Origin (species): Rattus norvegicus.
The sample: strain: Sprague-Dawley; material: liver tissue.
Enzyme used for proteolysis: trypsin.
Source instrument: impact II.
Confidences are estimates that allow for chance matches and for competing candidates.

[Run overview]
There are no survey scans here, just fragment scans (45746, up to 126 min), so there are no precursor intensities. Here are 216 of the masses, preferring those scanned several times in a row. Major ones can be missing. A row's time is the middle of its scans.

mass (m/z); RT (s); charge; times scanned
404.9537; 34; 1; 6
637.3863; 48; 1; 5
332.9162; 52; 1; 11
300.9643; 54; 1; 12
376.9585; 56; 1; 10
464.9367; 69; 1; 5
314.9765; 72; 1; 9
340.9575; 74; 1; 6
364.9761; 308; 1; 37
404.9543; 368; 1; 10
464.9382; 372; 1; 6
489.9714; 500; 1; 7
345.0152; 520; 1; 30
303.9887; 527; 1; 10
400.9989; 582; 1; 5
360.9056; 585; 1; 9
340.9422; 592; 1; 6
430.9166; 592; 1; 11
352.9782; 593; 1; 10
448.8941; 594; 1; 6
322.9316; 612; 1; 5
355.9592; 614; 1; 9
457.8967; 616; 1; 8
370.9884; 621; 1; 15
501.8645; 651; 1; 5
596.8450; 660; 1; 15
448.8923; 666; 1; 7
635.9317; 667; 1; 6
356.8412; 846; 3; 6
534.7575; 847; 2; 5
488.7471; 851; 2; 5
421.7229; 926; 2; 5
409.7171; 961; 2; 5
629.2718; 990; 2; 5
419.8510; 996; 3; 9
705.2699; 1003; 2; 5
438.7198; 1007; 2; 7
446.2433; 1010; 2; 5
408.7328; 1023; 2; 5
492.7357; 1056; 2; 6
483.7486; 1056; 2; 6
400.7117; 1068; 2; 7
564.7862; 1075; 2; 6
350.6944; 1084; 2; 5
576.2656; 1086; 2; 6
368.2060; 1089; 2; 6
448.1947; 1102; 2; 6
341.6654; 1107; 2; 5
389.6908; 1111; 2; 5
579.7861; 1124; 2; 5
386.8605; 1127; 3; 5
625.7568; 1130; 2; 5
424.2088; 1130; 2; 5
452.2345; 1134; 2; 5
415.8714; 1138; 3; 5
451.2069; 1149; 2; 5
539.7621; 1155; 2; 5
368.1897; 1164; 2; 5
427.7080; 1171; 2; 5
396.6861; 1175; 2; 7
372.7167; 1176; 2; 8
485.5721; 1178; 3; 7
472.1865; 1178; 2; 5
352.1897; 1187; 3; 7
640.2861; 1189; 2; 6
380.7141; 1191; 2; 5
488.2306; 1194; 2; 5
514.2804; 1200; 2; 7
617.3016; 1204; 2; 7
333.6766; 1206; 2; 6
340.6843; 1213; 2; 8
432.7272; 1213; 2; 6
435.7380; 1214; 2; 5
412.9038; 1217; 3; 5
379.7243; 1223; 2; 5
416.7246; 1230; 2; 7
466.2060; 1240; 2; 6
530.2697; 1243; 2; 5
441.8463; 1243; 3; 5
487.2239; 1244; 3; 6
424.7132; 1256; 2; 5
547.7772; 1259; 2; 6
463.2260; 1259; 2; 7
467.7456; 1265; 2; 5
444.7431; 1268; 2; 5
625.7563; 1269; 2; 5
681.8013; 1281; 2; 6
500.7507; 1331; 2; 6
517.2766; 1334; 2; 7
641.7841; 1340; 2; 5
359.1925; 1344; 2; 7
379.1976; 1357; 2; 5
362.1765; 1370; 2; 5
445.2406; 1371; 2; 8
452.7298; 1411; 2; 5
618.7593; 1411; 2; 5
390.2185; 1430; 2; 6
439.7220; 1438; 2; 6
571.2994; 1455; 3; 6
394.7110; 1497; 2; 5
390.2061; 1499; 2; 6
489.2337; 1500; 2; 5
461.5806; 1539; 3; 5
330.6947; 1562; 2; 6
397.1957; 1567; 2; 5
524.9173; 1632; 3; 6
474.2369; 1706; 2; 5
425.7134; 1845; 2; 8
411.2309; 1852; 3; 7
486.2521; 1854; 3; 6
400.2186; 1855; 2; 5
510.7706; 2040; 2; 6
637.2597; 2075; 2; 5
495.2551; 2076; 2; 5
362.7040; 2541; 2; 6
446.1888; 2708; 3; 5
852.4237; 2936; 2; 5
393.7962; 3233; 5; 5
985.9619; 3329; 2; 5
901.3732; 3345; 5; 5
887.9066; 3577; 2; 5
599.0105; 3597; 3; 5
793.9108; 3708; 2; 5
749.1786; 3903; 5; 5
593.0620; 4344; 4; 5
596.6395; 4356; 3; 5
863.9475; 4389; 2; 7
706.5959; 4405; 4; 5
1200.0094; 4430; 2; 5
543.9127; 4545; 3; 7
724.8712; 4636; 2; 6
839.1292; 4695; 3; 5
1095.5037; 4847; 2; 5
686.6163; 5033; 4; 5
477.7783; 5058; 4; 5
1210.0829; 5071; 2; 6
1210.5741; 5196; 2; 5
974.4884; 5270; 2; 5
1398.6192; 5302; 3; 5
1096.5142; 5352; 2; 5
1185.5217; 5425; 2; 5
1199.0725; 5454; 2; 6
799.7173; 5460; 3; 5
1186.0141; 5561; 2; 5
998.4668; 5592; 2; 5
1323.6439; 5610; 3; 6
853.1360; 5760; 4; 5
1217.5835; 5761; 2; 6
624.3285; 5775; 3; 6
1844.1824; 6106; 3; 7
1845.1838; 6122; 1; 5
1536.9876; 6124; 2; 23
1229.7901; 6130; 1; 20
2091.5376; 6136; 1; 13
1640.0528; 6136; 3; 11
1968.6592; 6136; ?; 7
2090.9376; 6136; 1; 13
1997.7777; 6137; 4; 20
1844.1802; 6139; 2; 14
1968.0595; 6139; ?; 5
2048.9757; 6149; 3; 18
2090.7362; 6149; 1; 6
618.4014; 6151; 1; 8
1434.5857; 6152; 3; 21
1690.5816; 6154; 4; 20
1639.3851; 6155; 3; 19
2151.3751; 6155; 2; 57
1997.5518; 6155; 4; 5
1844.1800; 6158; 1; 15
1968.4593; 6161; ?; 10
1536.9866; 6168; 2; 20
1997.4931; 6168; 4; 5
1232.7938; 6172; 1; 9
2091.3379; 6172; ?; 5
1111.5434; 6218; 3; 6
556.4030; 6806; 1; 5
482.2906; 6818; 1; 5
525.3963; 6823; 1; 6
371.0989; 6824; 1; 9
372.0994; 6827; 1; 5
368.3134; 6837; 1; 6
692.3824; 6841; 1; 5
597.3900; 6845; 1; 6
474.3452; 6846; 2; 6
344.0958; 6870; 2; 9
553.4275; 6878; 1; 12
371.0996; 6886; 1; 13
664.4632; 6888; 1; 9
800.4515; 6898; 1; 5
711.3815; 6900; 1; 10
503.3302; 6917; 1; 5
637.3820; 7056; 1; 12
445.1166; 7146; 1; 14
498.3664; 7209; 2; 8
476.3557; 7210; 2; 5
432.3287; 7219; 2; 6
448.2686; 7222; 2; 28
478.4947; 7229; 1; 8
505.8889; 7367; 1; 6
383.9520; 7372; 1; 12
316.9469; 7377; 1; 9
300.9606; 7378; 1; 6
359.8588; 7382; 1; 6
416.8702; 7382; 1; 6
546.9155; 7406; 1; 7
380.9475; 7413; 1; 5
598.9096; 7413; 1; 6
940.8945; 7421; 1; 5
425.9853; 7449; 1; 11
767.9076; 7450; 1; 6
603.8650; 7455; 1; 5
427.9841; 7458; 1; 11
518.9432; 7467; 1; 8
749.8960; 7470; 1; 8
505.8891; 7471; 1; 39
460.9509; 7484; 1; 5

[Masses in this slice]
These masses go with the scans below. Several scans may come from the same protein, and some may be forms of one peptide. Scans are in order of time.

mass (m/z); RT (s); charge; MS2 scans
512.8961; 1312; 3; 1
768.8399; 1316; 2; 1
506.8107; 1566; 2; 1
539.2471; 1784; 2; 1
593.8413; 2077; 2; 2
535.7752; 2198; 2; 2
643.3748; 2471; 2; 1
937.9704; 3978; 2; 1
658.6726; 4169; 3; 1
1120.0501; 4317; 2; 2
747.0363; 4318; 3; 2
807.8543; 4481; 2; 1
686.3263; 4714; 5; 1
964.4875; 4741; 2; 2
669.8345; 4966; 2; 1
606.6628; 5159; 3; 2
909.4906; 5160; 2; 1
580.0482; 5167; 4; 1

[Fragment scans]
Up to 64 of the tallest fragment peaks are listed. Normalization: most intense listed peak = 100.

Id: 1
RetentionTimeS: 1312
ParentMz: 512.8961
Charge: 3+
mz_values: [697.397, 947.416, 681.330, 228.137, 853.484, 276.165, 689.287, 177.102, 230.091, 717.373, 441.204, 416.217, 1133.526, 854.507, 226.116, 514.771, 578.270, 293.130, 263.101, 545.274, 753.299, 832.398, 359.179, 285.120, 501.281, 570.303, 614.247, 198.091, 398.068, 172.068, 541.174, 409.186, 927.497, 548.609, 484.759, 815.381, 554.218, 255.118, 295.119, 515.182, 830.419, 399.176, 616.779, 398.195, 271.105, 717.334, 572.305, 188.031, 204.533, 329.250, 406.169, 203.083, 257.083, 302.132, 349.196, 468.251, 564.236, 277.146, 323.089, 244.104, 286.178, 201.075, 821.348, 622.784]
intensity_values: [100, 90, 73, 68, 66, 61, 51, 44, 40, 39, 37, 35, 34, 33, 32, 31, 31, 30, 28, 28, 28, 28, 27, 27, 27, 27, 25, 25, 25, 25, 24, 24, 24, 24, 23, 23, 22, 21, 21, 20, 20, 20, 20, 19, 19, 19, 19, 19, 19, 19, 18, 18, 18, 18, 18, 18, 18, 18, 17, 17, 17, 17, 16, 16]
Assigned peaks: 570.30 is y5, 717.37 is y6 +F, 832.40 is y7 +D, 947.42 is y8 +D, 1133.53 is y10 +SV, 416.22 is y4-NH3, 815.38 is y7-NH3, 622.78 is y11-NH3++
Candidate: MGSQSVDDFHQGTK (fairly confident, 90%)
Protein: Dihydropyrimidinase (Dpys, Q63150)

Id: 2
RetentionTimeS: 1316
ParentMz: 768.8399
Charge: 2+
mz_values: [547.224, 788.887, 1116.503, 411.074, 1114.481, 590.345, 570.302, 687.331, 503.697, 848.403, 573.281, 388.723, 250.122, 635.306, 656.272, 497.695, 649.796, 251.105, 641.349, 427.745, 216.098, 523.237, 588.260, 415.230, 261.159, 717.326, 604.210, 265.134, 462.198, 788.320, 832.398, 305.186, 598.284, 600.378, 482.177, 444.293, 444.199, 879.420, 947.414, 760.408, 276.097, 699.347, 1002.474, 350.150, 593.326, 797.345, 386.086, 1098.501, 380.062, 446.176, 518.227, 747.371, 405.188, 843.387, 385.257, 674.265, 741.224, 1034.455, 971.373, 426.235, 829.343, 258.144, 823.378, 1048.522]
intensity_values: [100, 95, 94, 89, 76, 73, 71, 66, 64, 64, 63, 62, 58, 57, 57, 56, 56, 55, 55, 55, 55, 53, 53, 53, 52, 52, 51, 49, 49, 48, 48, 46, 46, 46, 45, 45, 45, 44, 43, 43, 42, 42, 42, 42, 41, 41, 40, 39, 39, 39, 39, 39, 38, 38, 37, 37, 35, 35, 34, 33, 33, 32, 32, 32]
Assigned peaks: 305.19 is y3 +GTK, 570.30 is y5 +HQ, 832.40 is y7 +DF, 947.41 is y8 +D, 276.10 is b3 +MGS, 415.23 is y4-H2O, 699.35 is y6-H2O, 1116.50 is y10-NH3
Candidate: MGSQSVDDFHQGTK (tentative, 45%); or something else (tentative, 55%)
Protein: Dihydropyrimidinase (Dpys, Q63150), if the peptide is right

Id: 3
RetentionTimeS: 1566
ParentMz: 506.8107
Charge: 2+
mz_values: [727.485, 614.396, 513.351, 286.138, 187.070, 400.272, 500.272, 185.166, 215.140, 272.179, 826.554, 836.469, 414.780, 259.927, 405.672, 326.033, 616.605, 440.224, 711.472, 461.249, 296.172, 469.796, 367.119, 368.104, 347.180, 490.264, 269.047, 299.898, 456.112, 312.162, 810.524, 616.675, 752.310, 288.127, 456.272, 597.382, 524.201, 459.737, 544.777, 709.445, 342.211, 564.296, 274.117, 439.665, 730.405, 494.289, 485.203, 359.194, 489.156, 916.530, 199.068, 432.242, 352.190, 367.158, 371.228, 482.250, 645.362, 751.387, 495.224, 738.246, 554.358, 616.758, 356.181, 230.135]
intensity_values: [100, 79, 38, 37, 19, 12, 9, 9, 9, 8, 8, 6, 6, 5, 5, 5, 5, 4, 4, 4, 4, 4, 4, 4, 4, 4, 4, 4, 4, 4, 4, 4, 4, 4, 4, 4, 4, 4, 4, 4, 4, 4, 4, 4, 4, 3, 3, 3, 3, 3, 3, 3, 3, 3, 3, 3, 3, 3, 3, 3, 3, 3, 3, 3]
Assigned peaks: 400.27 is y3 +KPR, 513.35 is y4 +L, 614.40 is y5 +T, 727.49 is y6 +I, 826.55 is y7 +V, 187.07 is b2 +GE, 286.14 is b3 +V, 500.27 is b5 +IT, 371.23 is b7++ +LK, 597.38 is y5-NH3, 469.80 is y8-NH3++, 215.14 is IT internal
Candidate: GEVITLKPR (confident, 99%)
Protein: Dihydropyrimidinase (Dpys, Q63150)

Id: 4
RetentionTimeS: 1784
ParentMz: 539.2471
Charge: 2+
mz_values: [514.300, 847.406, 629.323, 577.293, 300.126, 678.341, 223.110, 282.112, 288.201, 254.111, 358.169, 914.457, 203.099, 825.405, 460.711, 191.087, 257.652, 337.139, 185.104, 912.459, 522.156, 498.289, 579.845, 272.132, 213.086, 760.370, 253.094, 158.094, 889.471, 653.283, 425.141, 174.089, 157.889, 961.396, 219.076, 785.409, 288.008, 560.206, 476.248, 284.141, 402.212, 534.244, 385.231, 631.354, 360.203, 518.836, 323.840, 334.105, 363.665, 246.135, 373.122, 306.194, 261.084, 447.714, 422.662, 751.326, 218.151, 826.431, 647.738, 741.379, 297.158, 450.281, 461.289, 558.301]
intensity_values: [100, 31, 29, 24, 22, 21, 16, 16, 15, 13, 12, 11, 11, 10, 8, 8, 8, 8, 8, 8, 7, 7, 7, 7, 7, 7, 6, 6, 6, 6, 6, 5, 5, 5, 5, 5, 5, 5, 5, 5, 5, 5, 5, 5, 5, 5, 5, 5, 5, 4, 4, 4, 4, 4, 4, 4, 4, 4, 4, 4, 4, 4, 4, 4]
Assigned peaks: 288.20 is y2 +LR, 514.30 is y4 +PE, 257.65 is y4++, 629.32 is y5 +D, 760.37 is y6 +M, 847.41 is y7 +S, 158.09 is y1-NH3, 213.09 is b2-H2O, 203.10 is a2, 334.11 is SMD internal
Candidate: ETSMDPELR (confident, 99%)
Protein: Sepiapterin reductase (Spr, P18297)

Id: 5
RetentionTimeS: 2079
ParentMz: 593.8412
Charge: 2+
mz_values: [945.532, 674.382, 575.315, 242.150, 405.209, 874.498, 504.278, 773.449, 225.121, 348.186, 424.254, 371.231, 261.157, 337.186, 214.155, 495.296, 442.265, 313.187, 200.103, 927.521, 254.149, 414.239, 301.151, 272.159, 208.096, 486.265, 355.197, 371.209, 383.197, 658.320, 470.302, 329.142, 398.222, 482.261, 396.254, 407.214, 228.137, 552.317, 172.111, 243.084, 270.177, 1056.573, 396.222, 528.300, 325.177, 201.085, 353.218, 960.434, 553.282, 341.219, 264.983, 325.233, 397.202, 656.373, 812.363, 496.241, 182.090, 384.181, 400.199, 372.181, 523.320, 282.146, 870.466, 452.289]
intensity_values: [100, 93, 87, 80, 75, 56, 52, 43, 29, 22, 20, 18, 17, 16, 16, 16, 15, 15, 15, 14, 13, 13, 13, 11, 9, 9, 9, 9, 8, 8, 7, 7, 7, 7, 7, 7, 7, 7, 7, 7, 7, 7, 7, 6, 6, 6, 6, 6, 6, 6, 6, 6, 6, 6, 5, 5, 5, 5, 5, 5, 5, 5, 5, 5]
Assigned peaks: 261.16 is y3 +GGK, 348.19 is y4 +S, 405.21 is y5 +G, 504.28 is y6 +V, 575.32 is y7 +A, 674.38 is y8 +V, 773.45 is y9 +V, 874.50 is y10 +T, 945.53 is y11 +A, 242.15 is b2 +LQ, 313.19 is b3 +A, 414.24 is b4 +T, 486.27 is y6-H2O, 656.37 is y8-H2O, 927.52 is y11-H2O, 1056.57 is y12-NH3, 528.30 is y12-H2O++, 225.12 is b2-NH3, 396.22 is b4-H2O, 495.30 is b5-H2O, 214.16 is a2, 200.10 is QA internal, 228.14 is AVG internal, 254.15 is ATV-H2O internal, 272.16 is ATV internal, 301.15 is QAT internal, 371.23 is ATVV internal
Candidate: LQATVVAVGSGGK (confident, 99%)
Protein: 10 kDa heat shock protein, mitochondrial (Hspe1, P26772)

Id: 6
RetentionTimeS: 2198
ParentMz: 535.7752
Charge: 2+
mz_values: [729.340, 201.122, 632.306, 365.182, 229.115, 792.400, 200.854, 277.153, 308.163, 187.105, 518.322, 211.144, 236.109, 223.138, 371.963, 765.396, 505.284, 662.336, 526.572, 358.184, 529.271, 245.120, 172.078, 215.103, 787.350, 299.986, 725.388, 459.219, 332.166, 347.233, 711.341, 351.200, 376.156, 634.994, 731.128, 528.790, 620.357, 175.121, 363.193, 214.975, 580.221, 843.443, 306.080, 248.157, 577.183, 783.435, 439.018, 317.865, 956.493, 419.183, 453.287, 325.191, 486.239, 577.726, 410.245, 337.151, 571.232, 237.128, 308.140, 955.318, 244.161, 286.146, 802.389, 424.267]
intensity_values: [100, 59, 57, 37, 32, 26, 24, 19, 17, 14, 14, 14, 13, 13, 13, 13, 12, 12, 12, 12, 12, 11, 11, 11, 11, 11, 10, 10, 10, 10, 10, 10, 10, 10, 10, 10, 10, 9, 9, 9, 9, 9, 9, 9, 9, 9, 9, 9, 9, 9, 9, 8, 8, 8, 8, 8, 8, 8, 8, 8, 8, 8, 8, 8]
Assigned peaks: 175.12 is y1 +R, 363.19 is y3 +TS, 632.31 is y6 +PGD, 729.34 is y7 +P, 365.18 is y7++, 229.12 is b2 +DL, 245.12 is y2-NH3, 308.14 is y6-NH3++, 711.34 is y7-H2O, 201.12 is a2
Candidate: DLLPPGDTSR (confident, 98%)
Protein: Dihydropyrimidinase (Dpys, Q63150)

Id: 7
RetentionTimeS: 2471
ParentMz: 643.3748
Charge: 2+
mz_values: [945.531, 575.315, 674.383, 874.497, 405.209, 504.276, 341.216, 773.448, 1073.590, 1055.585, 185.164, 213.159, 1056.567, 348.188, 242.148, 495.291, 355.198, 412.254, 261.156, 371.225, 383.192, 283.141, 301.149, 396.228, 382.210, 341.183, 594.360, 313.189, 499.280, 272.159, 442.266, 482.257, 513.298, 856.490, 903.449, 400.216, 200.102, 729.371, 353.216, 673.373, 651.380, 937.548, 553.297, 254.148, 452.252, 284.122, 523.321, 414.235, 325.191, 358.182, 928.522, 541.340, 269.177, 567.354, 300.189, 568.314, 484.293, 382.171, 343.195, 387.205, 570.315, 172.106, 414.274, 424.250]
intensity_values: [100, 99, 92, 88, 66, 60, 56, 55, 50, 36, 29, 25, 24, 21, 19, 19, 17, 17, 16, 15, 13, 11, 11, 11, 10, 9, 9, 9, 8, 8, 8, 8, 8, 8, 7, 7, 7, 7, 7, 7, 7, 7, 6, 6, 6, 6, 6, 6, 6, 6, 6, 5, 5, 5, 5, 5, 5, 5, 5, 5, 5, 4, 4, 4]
Compared with scan 5, this peptide measures about 99.07 Da heavier. The peaks in common include scan 5's y4, y5, y6, y7, y8, y9, y10 and y11. Moved by the same mass: that scan's b2 to 341.22 (b3 here), b3 to 412.25 (b4 here), b4 to 513.30 (b5 here).
Assigned peaks: 261.16 is y3 +GGK, 348.19 is y4 +S, 405.21 is y5 +G, 504.28 is y6 +V, 575.32 is y7 +A, 674.38 is y8 +V, 773.45 is y9 +V, 874.50 is y10 +T, 945.53 is y11 +A, 1073.59 is y12 +Q, 213.16 is b2 +VL, 341.22 is b3 +Q, 412.25 is b4 +A, 513.30 is b5 +T, 856.49 is y10-H2O, 1055.59 is y12-H2O, 1056.57 is y12-NH3, 495.29 is b5-H2O, 594.36 is b6-H2O, 185.16 is a2, 172.11 is QA-CO internal, 200.10 is QA internal, 242.15 is LQ internal, 254.15 is ATV-H2O internal, 272.16 is ATV internal, 283.14 is QAT-H2O internal, 300.19 is TVV internal, 301.15 is QAT internal, 371.23 is ATVV internal, 400.22 is QATV internal, 414.24 is LQAT internal
Candidate: VLQATVVAVGSGGK (confident, 99%)
Protein: 10 kDa heat shock protein, mitochondrial (Hspe1, P26772)

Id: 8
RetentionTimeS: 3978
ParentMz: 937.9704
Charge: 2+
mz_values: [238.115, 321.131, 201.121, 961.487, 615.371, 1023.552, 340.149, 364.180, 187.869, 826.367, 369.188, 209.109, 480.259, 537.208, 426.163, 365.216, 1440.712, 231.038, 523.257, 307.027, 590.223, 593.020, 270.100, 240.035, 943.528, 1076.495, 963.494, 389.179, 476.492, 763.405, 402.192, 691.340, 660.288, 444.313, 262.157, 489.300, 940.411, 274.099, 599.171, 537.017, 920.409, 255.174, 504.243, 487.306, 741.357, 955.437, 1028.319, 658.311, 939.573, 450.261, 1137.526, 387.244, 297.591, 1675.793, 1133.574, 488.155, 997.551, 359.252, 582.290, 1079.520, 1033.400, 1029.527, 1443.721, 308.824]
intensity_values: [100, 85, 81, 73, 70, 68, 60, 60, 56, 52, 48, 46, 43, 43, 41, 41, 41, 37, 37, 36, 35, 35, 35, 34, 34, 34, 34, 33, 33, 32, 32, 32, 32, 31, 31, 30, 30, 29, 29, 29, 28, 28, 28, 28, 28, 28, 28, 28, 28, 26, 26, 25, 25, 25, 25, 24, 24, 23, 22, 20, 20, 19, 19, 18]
Assigned peaks: 487.31 is y4, 961.49 is y8, 1076.50 is y9 +D, 1440.71 is y13, 201.12 is b2 +LS, 364.18 is b3 +Y
Candidate: LSYAPGPLDTNMQQLAR (leaning, 75%); or something else (doubtful, 25%)
Protein: Sepiapterin reductase (Spr, P18297), if the peptide is right

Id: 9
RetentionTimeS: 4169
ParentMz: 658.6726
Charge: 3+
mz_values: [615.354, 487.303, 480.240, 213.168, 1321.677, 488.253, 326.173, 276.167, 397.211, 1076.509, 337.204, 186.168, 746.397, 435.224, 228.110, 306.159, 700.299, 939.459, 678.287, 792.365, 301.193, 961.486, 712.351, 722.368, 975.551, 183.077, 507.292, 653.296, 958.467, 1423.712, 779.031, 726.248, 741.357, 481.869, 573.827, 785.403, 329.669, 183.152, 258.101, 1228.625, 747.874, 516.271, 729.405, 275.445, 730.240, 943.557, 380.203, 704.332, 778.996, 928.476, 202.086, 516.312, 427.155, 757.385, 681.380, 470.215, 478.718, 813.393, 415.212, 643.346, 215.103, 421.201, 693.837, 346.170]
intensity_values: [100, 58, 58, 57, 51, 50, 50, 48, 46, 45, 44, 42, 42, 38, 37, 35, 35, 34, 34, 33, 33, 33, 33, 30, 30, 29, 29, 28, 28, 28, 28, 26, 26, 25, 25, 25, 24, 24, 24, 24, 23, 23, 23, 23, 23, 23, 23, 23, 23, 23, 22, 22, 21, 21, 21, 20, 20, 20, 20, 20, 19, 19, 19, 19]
Assigned peaks: 487.30 is y4, 615.35 is y5 +Q, 746.40 is y6 +M, 961.49 is y8 +TN, 1076.51 is y9 +D, 1228.63 is b12, 1423.71 is y13-NH3, 712.35 is y13-NH3++, 747.87 is y14-NH3++
Candidate: VLSYAPGPLDTNMQQLAR (fairly confident, 90%)
Protein: Sepiapterin reductase (Spr, P18297)

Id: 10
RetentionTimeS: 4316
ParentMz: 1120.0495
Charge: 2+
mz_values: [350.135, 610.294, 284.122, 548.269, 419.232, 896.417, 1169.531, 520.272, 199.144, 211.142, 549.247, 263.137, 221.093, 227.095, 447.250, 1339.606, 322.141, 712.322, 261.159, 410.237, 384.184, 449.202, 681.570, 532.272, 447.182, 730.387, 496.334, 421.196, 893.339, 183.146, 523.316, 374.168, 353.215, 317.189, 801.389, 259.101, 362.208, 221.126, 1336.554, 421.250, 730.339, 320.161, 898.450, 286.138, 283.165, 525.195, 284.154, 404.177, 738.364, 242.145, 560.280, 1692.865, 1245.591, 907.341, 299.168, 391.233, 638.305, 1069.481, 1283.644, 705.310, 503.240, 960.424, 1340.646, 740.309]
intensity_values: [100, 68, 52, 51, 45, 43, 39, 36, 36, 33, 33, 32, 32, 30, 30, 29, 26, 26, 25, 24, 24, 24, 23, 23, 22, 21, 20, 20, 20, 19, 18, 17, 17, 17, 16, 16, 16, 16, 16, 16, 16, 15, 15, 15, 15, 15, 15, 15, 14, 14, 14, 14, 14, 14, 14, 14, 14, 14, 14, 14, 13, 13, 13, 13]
Assigned peaks: 261.16 is y2 +NK, 610.29 is y4 +YW, 738.36 is y5 +Q, 896.42 is y7 +GT, 1169.53 is y10 +GTD, 1339.61 is y12 +GL, 199.14 is b2 +VV, 362.21 is b3 +Y, 419.23 is b4 +G, 548.27 is b5 +E, 391.23 is a4, 320.16 is VYG internal, 350.14 is YGE internal, 410.24 is PIAAG internal, 449.20 is VYGE internal
Candidate: VVYGEPIAAGLGTDGTQYWNK (confident, 99%)
Protein: Dihydropyrimidinase (Dpys, Q63150)

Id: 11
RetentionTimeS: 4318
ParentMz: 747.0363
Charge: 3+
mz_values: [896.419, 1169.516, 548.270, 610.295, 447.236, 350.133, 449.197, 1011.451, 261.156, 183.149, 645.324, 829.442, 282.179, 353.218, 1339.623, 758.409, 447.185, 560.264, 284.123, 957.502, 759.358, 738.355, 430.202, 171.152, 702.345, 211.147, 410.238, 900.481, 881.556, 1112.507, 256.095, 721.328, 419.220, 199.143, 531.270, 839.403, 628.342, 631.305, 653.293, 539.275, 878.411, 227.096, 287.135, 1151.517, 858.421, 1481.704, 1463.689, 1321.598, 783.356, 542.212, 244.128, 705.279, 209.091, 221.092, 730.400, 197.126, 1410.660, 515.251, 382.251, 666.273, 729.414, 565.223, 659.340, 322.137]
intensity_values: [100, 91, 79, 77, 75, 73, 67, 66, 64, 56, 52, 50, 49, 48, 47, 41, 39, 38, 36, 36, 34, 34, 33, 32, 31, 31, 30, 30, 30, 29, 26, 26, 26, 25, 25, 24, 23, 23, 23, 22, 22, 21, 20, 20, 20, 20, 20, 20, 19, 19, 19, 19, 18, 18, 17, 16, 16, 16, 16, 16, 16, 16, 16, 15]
Same neutral mass as scan 10, at another charge and at about the same time. Recurring here: scan 10's b2, b5, y2, y4, y5, y7, y10 and y12.
Assigned peaks: 261.16 is y2 +NK, 447.24 is y3 +W, 610.30 is y4 +Y, 738.36 is y5 +Q, 839.40 is y6 +T, 896.42 is y7 +G, 1011.45 is y8 +D, 1112.51 is y9 +T, 1169.52 is y10 +G, 1339.62 is y12 +GL, 1410.66 is y13 +A, 1481.70 is y14 +A, 199.14 is b2 +VV, 548.27 is b5 +YGE, 645.32 is b6 +P, 758.41 is b7 +I, 829.44 is b8 +A, 900.48 is b9 +A, 957.50 is b10 +G, 244.13 is y2-NH3, 430.20 is y3-NH3, 721.33 is y5-NH3, 878.41 is y7-H2O, 1151.52 is y10-H2O, 1321.60 is y12-H2O, 1463.69 is y14-H2O, 221.09 is YG internal, 282.18 is PIA internal, 284.12 is GEP internal, 287.14 is GTQ internal, 350.13 is YGE internal, 353.22 is PIAA internal, 410.24 is PIAAG internal, 447.19 is YGEP internal
Candidate: VVYGEPIAAGLGTDGTQYWNK (confident, 99%)
Protein: Dihydropyrimidinase (Dpys, Q63150)

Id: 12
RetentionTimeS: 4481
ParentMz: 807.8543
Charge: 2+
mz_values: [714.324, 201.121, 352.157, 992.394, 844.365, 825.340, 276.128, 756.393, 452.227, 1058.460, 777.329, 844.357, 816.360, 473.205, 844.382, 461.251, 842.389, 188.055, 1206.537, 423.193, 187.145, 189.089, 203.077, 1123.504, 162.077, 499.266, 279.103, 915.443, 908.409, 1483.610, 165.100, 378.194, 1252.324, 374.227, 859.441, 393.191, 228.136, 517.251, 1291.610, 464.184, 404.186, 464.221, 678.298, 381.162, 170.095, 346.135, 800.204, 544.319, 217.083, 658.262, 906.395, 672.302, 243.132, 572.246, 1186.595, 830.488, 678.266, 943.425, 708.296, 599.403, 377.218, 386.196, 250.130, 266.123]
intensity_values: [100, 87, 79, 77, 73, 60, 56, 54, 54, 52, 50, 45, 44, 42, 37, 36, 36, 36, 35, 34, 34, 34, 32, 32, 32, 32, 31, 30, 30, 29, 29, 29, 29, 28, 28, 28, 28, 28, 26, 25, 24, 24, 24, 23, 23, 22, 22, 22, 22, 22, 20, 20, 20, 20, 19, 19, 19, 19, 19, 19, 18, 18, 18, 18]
Assigned peaks: 908.41 is y7, 1123.50 is y10 +SGA, 217.08 is b2 +DT, 844.36 is b8, 943.43 is b9 +V, 1058.46 is b10 +D, 1483.61 is b13 +FYD, 346.14 is b3-H2O, 189.09 is a2, 816.36 is a8
Candidate: DTFQSGAHVDFYDI (fairly confident, 90%)
Protein: Sepiapterin reductase (Spr, P18297)

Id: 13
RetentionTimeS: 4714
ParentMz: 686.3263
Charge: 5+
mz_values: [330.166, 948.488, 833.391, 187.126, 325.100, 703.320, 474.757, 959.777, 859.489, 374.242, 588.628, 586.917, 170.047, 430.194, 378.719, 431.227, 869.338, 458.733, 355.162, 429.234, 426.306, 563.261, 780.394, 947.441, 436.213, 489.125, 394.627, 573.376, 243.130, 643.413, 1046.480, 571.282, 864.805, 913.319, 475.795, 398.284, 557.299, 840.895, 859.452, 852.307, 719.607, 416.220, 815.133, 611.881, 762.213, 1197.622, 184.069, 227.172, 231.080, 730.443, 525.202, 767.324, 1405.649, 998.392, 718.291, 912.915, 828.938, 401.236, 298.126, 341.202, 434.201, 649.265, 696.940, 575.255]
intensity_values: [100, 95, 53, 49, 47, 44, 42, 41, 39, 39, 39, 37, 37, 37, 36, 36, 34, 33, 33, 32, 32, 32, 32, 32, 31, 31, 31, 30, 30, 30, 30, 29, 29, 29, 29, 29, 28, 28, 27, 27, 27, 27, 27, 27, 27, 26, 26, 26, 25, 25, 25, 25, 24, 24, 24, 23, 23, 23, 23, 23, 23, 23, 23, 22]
Assigned peaks: 1046.48 is y9, 1405.65 is y13, 703.32 is y13++, 416.22 is y4-NH3
Candidate: LVLPGGIDTHTHMQFPFMGSQSVDDFHQGTK (tentative, 60%); or something else (tentative, 40%)
Protein: Dihydropyrimidinase (Dpys, Q63150), if the peptide is right

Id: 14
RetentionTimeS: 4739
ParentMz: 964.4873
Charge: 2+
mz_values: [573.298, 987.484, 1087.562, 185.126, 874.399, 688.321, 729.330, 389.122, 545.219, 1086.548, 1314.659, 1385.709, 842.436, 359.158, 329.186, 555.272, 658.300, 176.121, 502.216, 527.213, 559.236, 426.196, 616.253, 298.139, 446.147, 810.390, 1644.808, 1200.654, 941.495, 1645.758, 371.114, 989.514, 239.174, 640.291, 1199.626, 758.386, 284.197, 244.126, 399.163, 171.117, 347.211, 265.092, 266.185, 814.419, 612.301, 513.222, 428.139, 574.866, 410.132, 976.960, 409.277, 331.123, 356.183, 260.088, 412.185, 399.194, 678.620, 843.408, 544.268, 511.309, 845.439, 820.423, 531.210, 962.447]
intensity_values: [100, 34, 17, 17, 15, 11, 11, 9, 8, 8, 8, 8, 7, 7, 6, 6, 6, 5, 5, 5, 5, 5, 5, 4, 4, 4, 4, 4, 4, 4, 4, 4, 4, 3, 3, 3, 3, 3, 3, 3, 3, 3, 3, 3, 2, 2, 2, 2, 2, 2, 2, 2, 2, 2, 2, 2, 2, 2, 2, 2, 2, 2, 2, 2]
Assigned peaks: 573.30 is y5, 688.32 is y6 +D, 874.40 is y7 +W, 987.48 is y8 +I, 1086.55 is y9 +V, 1199.63 is y10 +I, 1314.66 is y11 +D, 1385.71 is y12 +A, 1644.81 is y15 +GSD, 185.13 is b2 +IA, 284.20 is b3 +V, 729.33 is b8, 842.44 is b9 +I, 941.50 is b10 +V, 329.19 is y3-H2O, 266.19 is b3-H2O, 244.13 is VGS internal, 260.09 is GSD internal, 298.14 is PEA internal, 331.12 is GSDA internal, 399.16 is WDP internal
Candidate: IAVGSDADIVIWDPEATR (confident, 99%)
Protein: Dihydropyrimidinase (Dpys, Q63150)

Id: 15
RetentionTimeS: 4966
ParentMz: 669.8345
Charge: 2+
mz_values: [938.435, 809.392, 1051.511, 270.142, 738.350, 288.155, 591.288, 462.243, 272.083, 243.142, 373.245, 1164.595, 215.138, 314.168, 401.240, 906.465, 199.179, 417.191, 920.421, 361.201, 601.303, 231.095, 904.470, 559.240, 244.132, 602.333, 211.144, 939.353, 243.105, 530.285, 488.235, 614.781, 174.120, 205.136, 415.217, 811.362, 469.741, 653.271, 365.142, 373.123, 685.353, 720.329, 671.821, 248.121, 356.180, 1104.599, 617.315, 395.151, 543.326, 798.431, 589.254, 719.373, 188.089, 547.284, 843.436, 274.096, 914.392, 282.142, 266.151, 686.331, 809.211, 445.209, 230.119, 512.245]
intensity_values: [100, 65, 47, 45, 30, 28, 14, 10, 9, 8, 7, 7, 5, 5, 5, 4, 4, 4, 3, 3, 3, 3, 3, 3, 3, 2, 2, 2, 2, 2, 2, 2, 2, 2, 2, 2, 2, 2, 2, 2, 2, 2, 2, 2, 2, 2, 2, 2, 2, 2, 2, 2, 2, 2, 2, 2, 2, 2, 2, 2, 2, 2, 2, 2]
Assigned peaks: 361.20 is y2 +WR, 462.24 is y3 +T, 591.29 is y4 +E, 738.35 is y5 +F, 809.39 is y6 +A, 938.44 is y7 +E, 1051.51 is y8 +I, 1164.60 is y9 +L, 288.16 is b3 +SSL, 401.24 is b4 +I, 530.29 is b5 +E, 920.42 is y7-H2O, 617.32 is y10-H2O++, 270.14 is b3-H2O, 373.25 is a4, 231.10 is ET internal, 314.17 is IEA internal
Candidate: SSLIEAFETWR (confident, 99%)
Protein: Dihydropyrimidinase (Dpys, Q63150)

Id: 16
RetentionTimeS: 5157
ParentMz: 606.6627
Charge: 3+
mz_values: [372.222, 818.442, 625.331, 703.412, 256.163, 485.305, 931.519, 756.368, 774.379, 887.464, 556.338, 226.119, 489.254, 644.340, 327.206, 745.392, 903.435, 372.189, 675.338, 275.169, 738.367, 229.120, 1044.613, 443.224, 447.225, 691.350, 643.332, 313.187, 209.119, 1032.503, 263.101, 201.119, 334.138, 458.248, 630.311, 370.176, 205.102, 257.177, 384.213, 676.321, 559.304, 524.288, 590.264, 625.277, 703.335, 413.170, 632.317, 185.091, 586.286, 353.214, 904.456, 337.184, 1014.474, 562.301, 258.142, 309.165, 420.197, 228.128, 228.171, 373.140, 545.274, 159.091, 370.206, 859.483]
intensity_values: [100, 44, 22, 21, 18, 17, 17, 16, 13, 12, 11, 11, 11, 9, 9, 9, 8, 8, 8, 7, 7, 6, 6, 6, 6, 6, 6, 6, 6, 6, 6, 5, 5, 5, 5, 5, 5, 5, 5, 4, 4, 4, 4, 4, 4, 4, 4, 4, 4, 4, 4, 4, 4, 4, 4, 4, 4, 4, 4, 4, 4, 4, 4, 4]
Assigned peaks: 275.17 is y2 +QK, 372.22 is y3 +P, 485.31 is y4 +I, 556.34 is y5 +A, 703.41 is y6 +F, 818.44 is y7 +D, 931.52 is y8 +I, 1044.61 is y9 +I, 559.30 is y16+++, 256.16 is b3 +AAL, 327.21 is b4 +A, 643.33 is b8, 774.38 is b9 +M, 887.46 is b10 +I, 258.14 is y2-NH3, 524.29 is b7-H2O, 625.33 is b8-H2O, 756.37 is b9-H2O, 228.17 is a3, 226.12 is PQ internal, 263.10 is DF internal, 313.19 is ALAG internal, 334.14 is DFA internal, 447.23 is TTMI internal
Candidate: AALAGGTTMIIDFAIPQK (confident, 99%)
Protein: Dihydropyrimidinase (Dpys, Q63150)

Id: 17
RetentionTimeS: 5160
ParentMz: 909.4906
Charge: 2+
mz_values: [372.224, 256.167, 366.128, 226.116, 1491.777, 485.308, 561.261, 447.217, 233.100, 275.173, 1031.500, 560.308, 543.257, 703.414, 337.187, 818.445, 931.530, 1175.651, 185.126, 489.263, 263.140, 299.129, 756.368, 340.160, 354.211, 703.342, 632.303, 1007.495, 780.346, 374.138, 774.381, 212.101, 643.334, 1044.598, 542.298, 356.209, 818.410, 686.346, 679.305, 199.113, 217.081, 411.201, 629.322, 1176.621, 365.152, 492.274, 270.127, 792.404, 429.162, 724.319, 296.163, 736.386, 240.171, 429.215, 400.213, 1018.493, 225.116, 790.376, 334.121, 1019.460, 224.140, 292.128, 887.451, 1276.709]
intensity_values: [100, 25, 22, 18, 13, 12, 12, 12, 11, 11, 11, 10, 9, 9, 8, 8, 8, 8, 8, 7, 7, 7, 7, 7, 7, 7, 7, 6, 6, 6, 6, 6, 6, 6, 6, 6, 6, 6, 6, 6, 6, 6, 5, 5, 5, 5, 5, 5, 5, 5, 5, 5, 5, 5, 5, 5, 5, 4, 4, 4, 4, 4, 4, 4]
The same neutral mass as scan 16, at another charge and at about the same time. Recurring here: scan 16's b10, y2, y3, y4, y6, y7, y8 and y9.
Assigned peaks: 275.17 is y2 +QK, 372.22 is y3 +P, 485.31 is y4 +I, 703.41 is y6 +FA, 818.45 is y7 +D, 931.53 is y8 +I, 1044.60 is y9 +I, 1175.65 is y10 +M, 1276.71 is y11 +T, 1491.78 is y14 +GGT, 256.17 is b3 +AAL, 542.30 is b7, 643.33 is b8 +T, 774.38 is b9 +M, 887.45 is b10 +I, 354.21 is y3-H2O, 756.37 is b9-H2O
Candidate: AALAGGTTMIIDFAIPQK (confident, 99%)
Protein: Dihydropyrimidinase (Dpys, Q63150)

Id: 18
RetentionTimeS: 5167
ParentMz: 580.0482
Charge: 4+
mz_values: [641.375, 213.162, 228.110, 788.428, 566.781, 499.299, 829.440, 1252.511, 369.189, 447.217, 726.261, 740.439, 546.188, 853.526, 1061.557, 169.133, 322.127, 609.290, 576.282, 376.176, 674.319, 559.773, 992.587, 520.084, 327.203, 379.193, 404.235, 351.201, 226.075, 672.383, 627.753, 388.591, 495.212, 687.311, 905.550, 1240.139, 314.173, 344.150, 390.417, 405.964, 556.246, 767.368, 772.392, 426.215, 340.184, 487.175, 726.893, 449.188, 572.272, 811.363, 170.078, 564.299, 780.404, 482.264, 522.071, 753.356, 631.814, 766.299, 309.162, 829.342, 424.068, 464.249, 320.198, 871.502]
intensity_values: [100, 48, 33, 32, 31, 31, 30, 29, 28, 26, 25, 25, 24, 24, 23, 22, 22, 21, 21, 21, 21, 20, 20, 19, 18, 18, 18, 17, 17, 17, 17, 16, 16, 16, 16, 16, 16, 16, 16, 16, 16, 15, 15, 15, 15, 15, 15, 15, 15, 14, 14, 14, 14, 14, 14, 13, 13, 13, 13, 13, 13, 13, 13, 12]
Assigned peaks: 499.30 is y4, 641.38 is y6 +AA, 740.44 is y7 +V, 853.53 is y8 +L, 672.38 is y12++, 1252.51 is b11
Candidate: TGSEIHSDFYDIVLVAAPLNR (fairly confident, 90%)
Protein: Prenylcysteine oxidase 1 (Pcyox1, Q99ML5)

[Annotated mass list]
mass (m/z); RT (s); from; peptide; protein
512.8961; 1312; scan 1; MGSQSVDDFHQGTK; Dpys
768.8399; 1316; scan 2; MGSQSVDDFHQGTK (only a guess); Dpys, if the peptide is right
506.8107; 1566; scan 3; GEVITLKPR; Dpys
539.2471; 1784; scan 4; ETSMDPELR; Spr
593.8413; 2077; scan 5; LQATVVAVGSGGK; Hspe1
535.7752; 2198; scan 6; DLLPPGDTSR; Dpys
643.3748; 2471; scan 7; VLQATVVAVGSGGK; Hspe1
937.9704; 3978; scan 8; LSYAPGPLDTNMQQLAR (uncertain); Spr, if the peptide is right
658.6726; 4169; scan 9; VLSYAPGPLDTNMQQLAR; Spr
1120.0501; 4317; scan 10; VVYGEPIAAGLGTDGTQYWNK; Dpys
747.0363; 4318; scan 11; VVYGEPIAAGLGTDGTQYWNK; Dpys
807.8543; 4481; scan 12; DTFQSGAHVDFYDI; Spr
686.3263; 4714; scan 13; LVLPGGIDTHTHMQFPFMGSQSVDDFHQGTK (uncertain); Dpys, if the peptide is right
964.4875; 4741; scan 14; IAVGSDADIVIWDPEATR; Dpys
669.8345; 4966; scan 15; SSLIEAFETWR; Dpys
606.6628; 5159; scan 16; AALAGGTTMIIDFAIPQK; Dpys
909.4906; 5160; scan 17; AALAGGTTMIIDFAIPQK; Dpys
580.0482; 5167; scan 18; TGSEIHSDFYDIVLVAAPLNR; Pcyox1

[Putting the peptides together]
- Scans 1, 3, 6, 10, 11, 14, 15, 16 and 17: 7 peptides of Dihydropyrimidinase (Dpys, Q63150). These scans cover residues 38-47, 75-106, 108-118, 267-287, 395-412 and 495-503 of its 519 residues. Scans 2 and 13 may belong here too.
- Scans 4, 9 and 12: 3 peptides of Sepiapterin reductase (Spr, P18297). These scans cover residues 194-220 and 249-262 of its 262 residues. Scan 8 may belong here too.
- Scans 5 and 7: 2 peptides of 10 kDa heat shock protein, mitochondrial (Hspe1, P26772). These scans cover residues 41-54 of its 102 residues.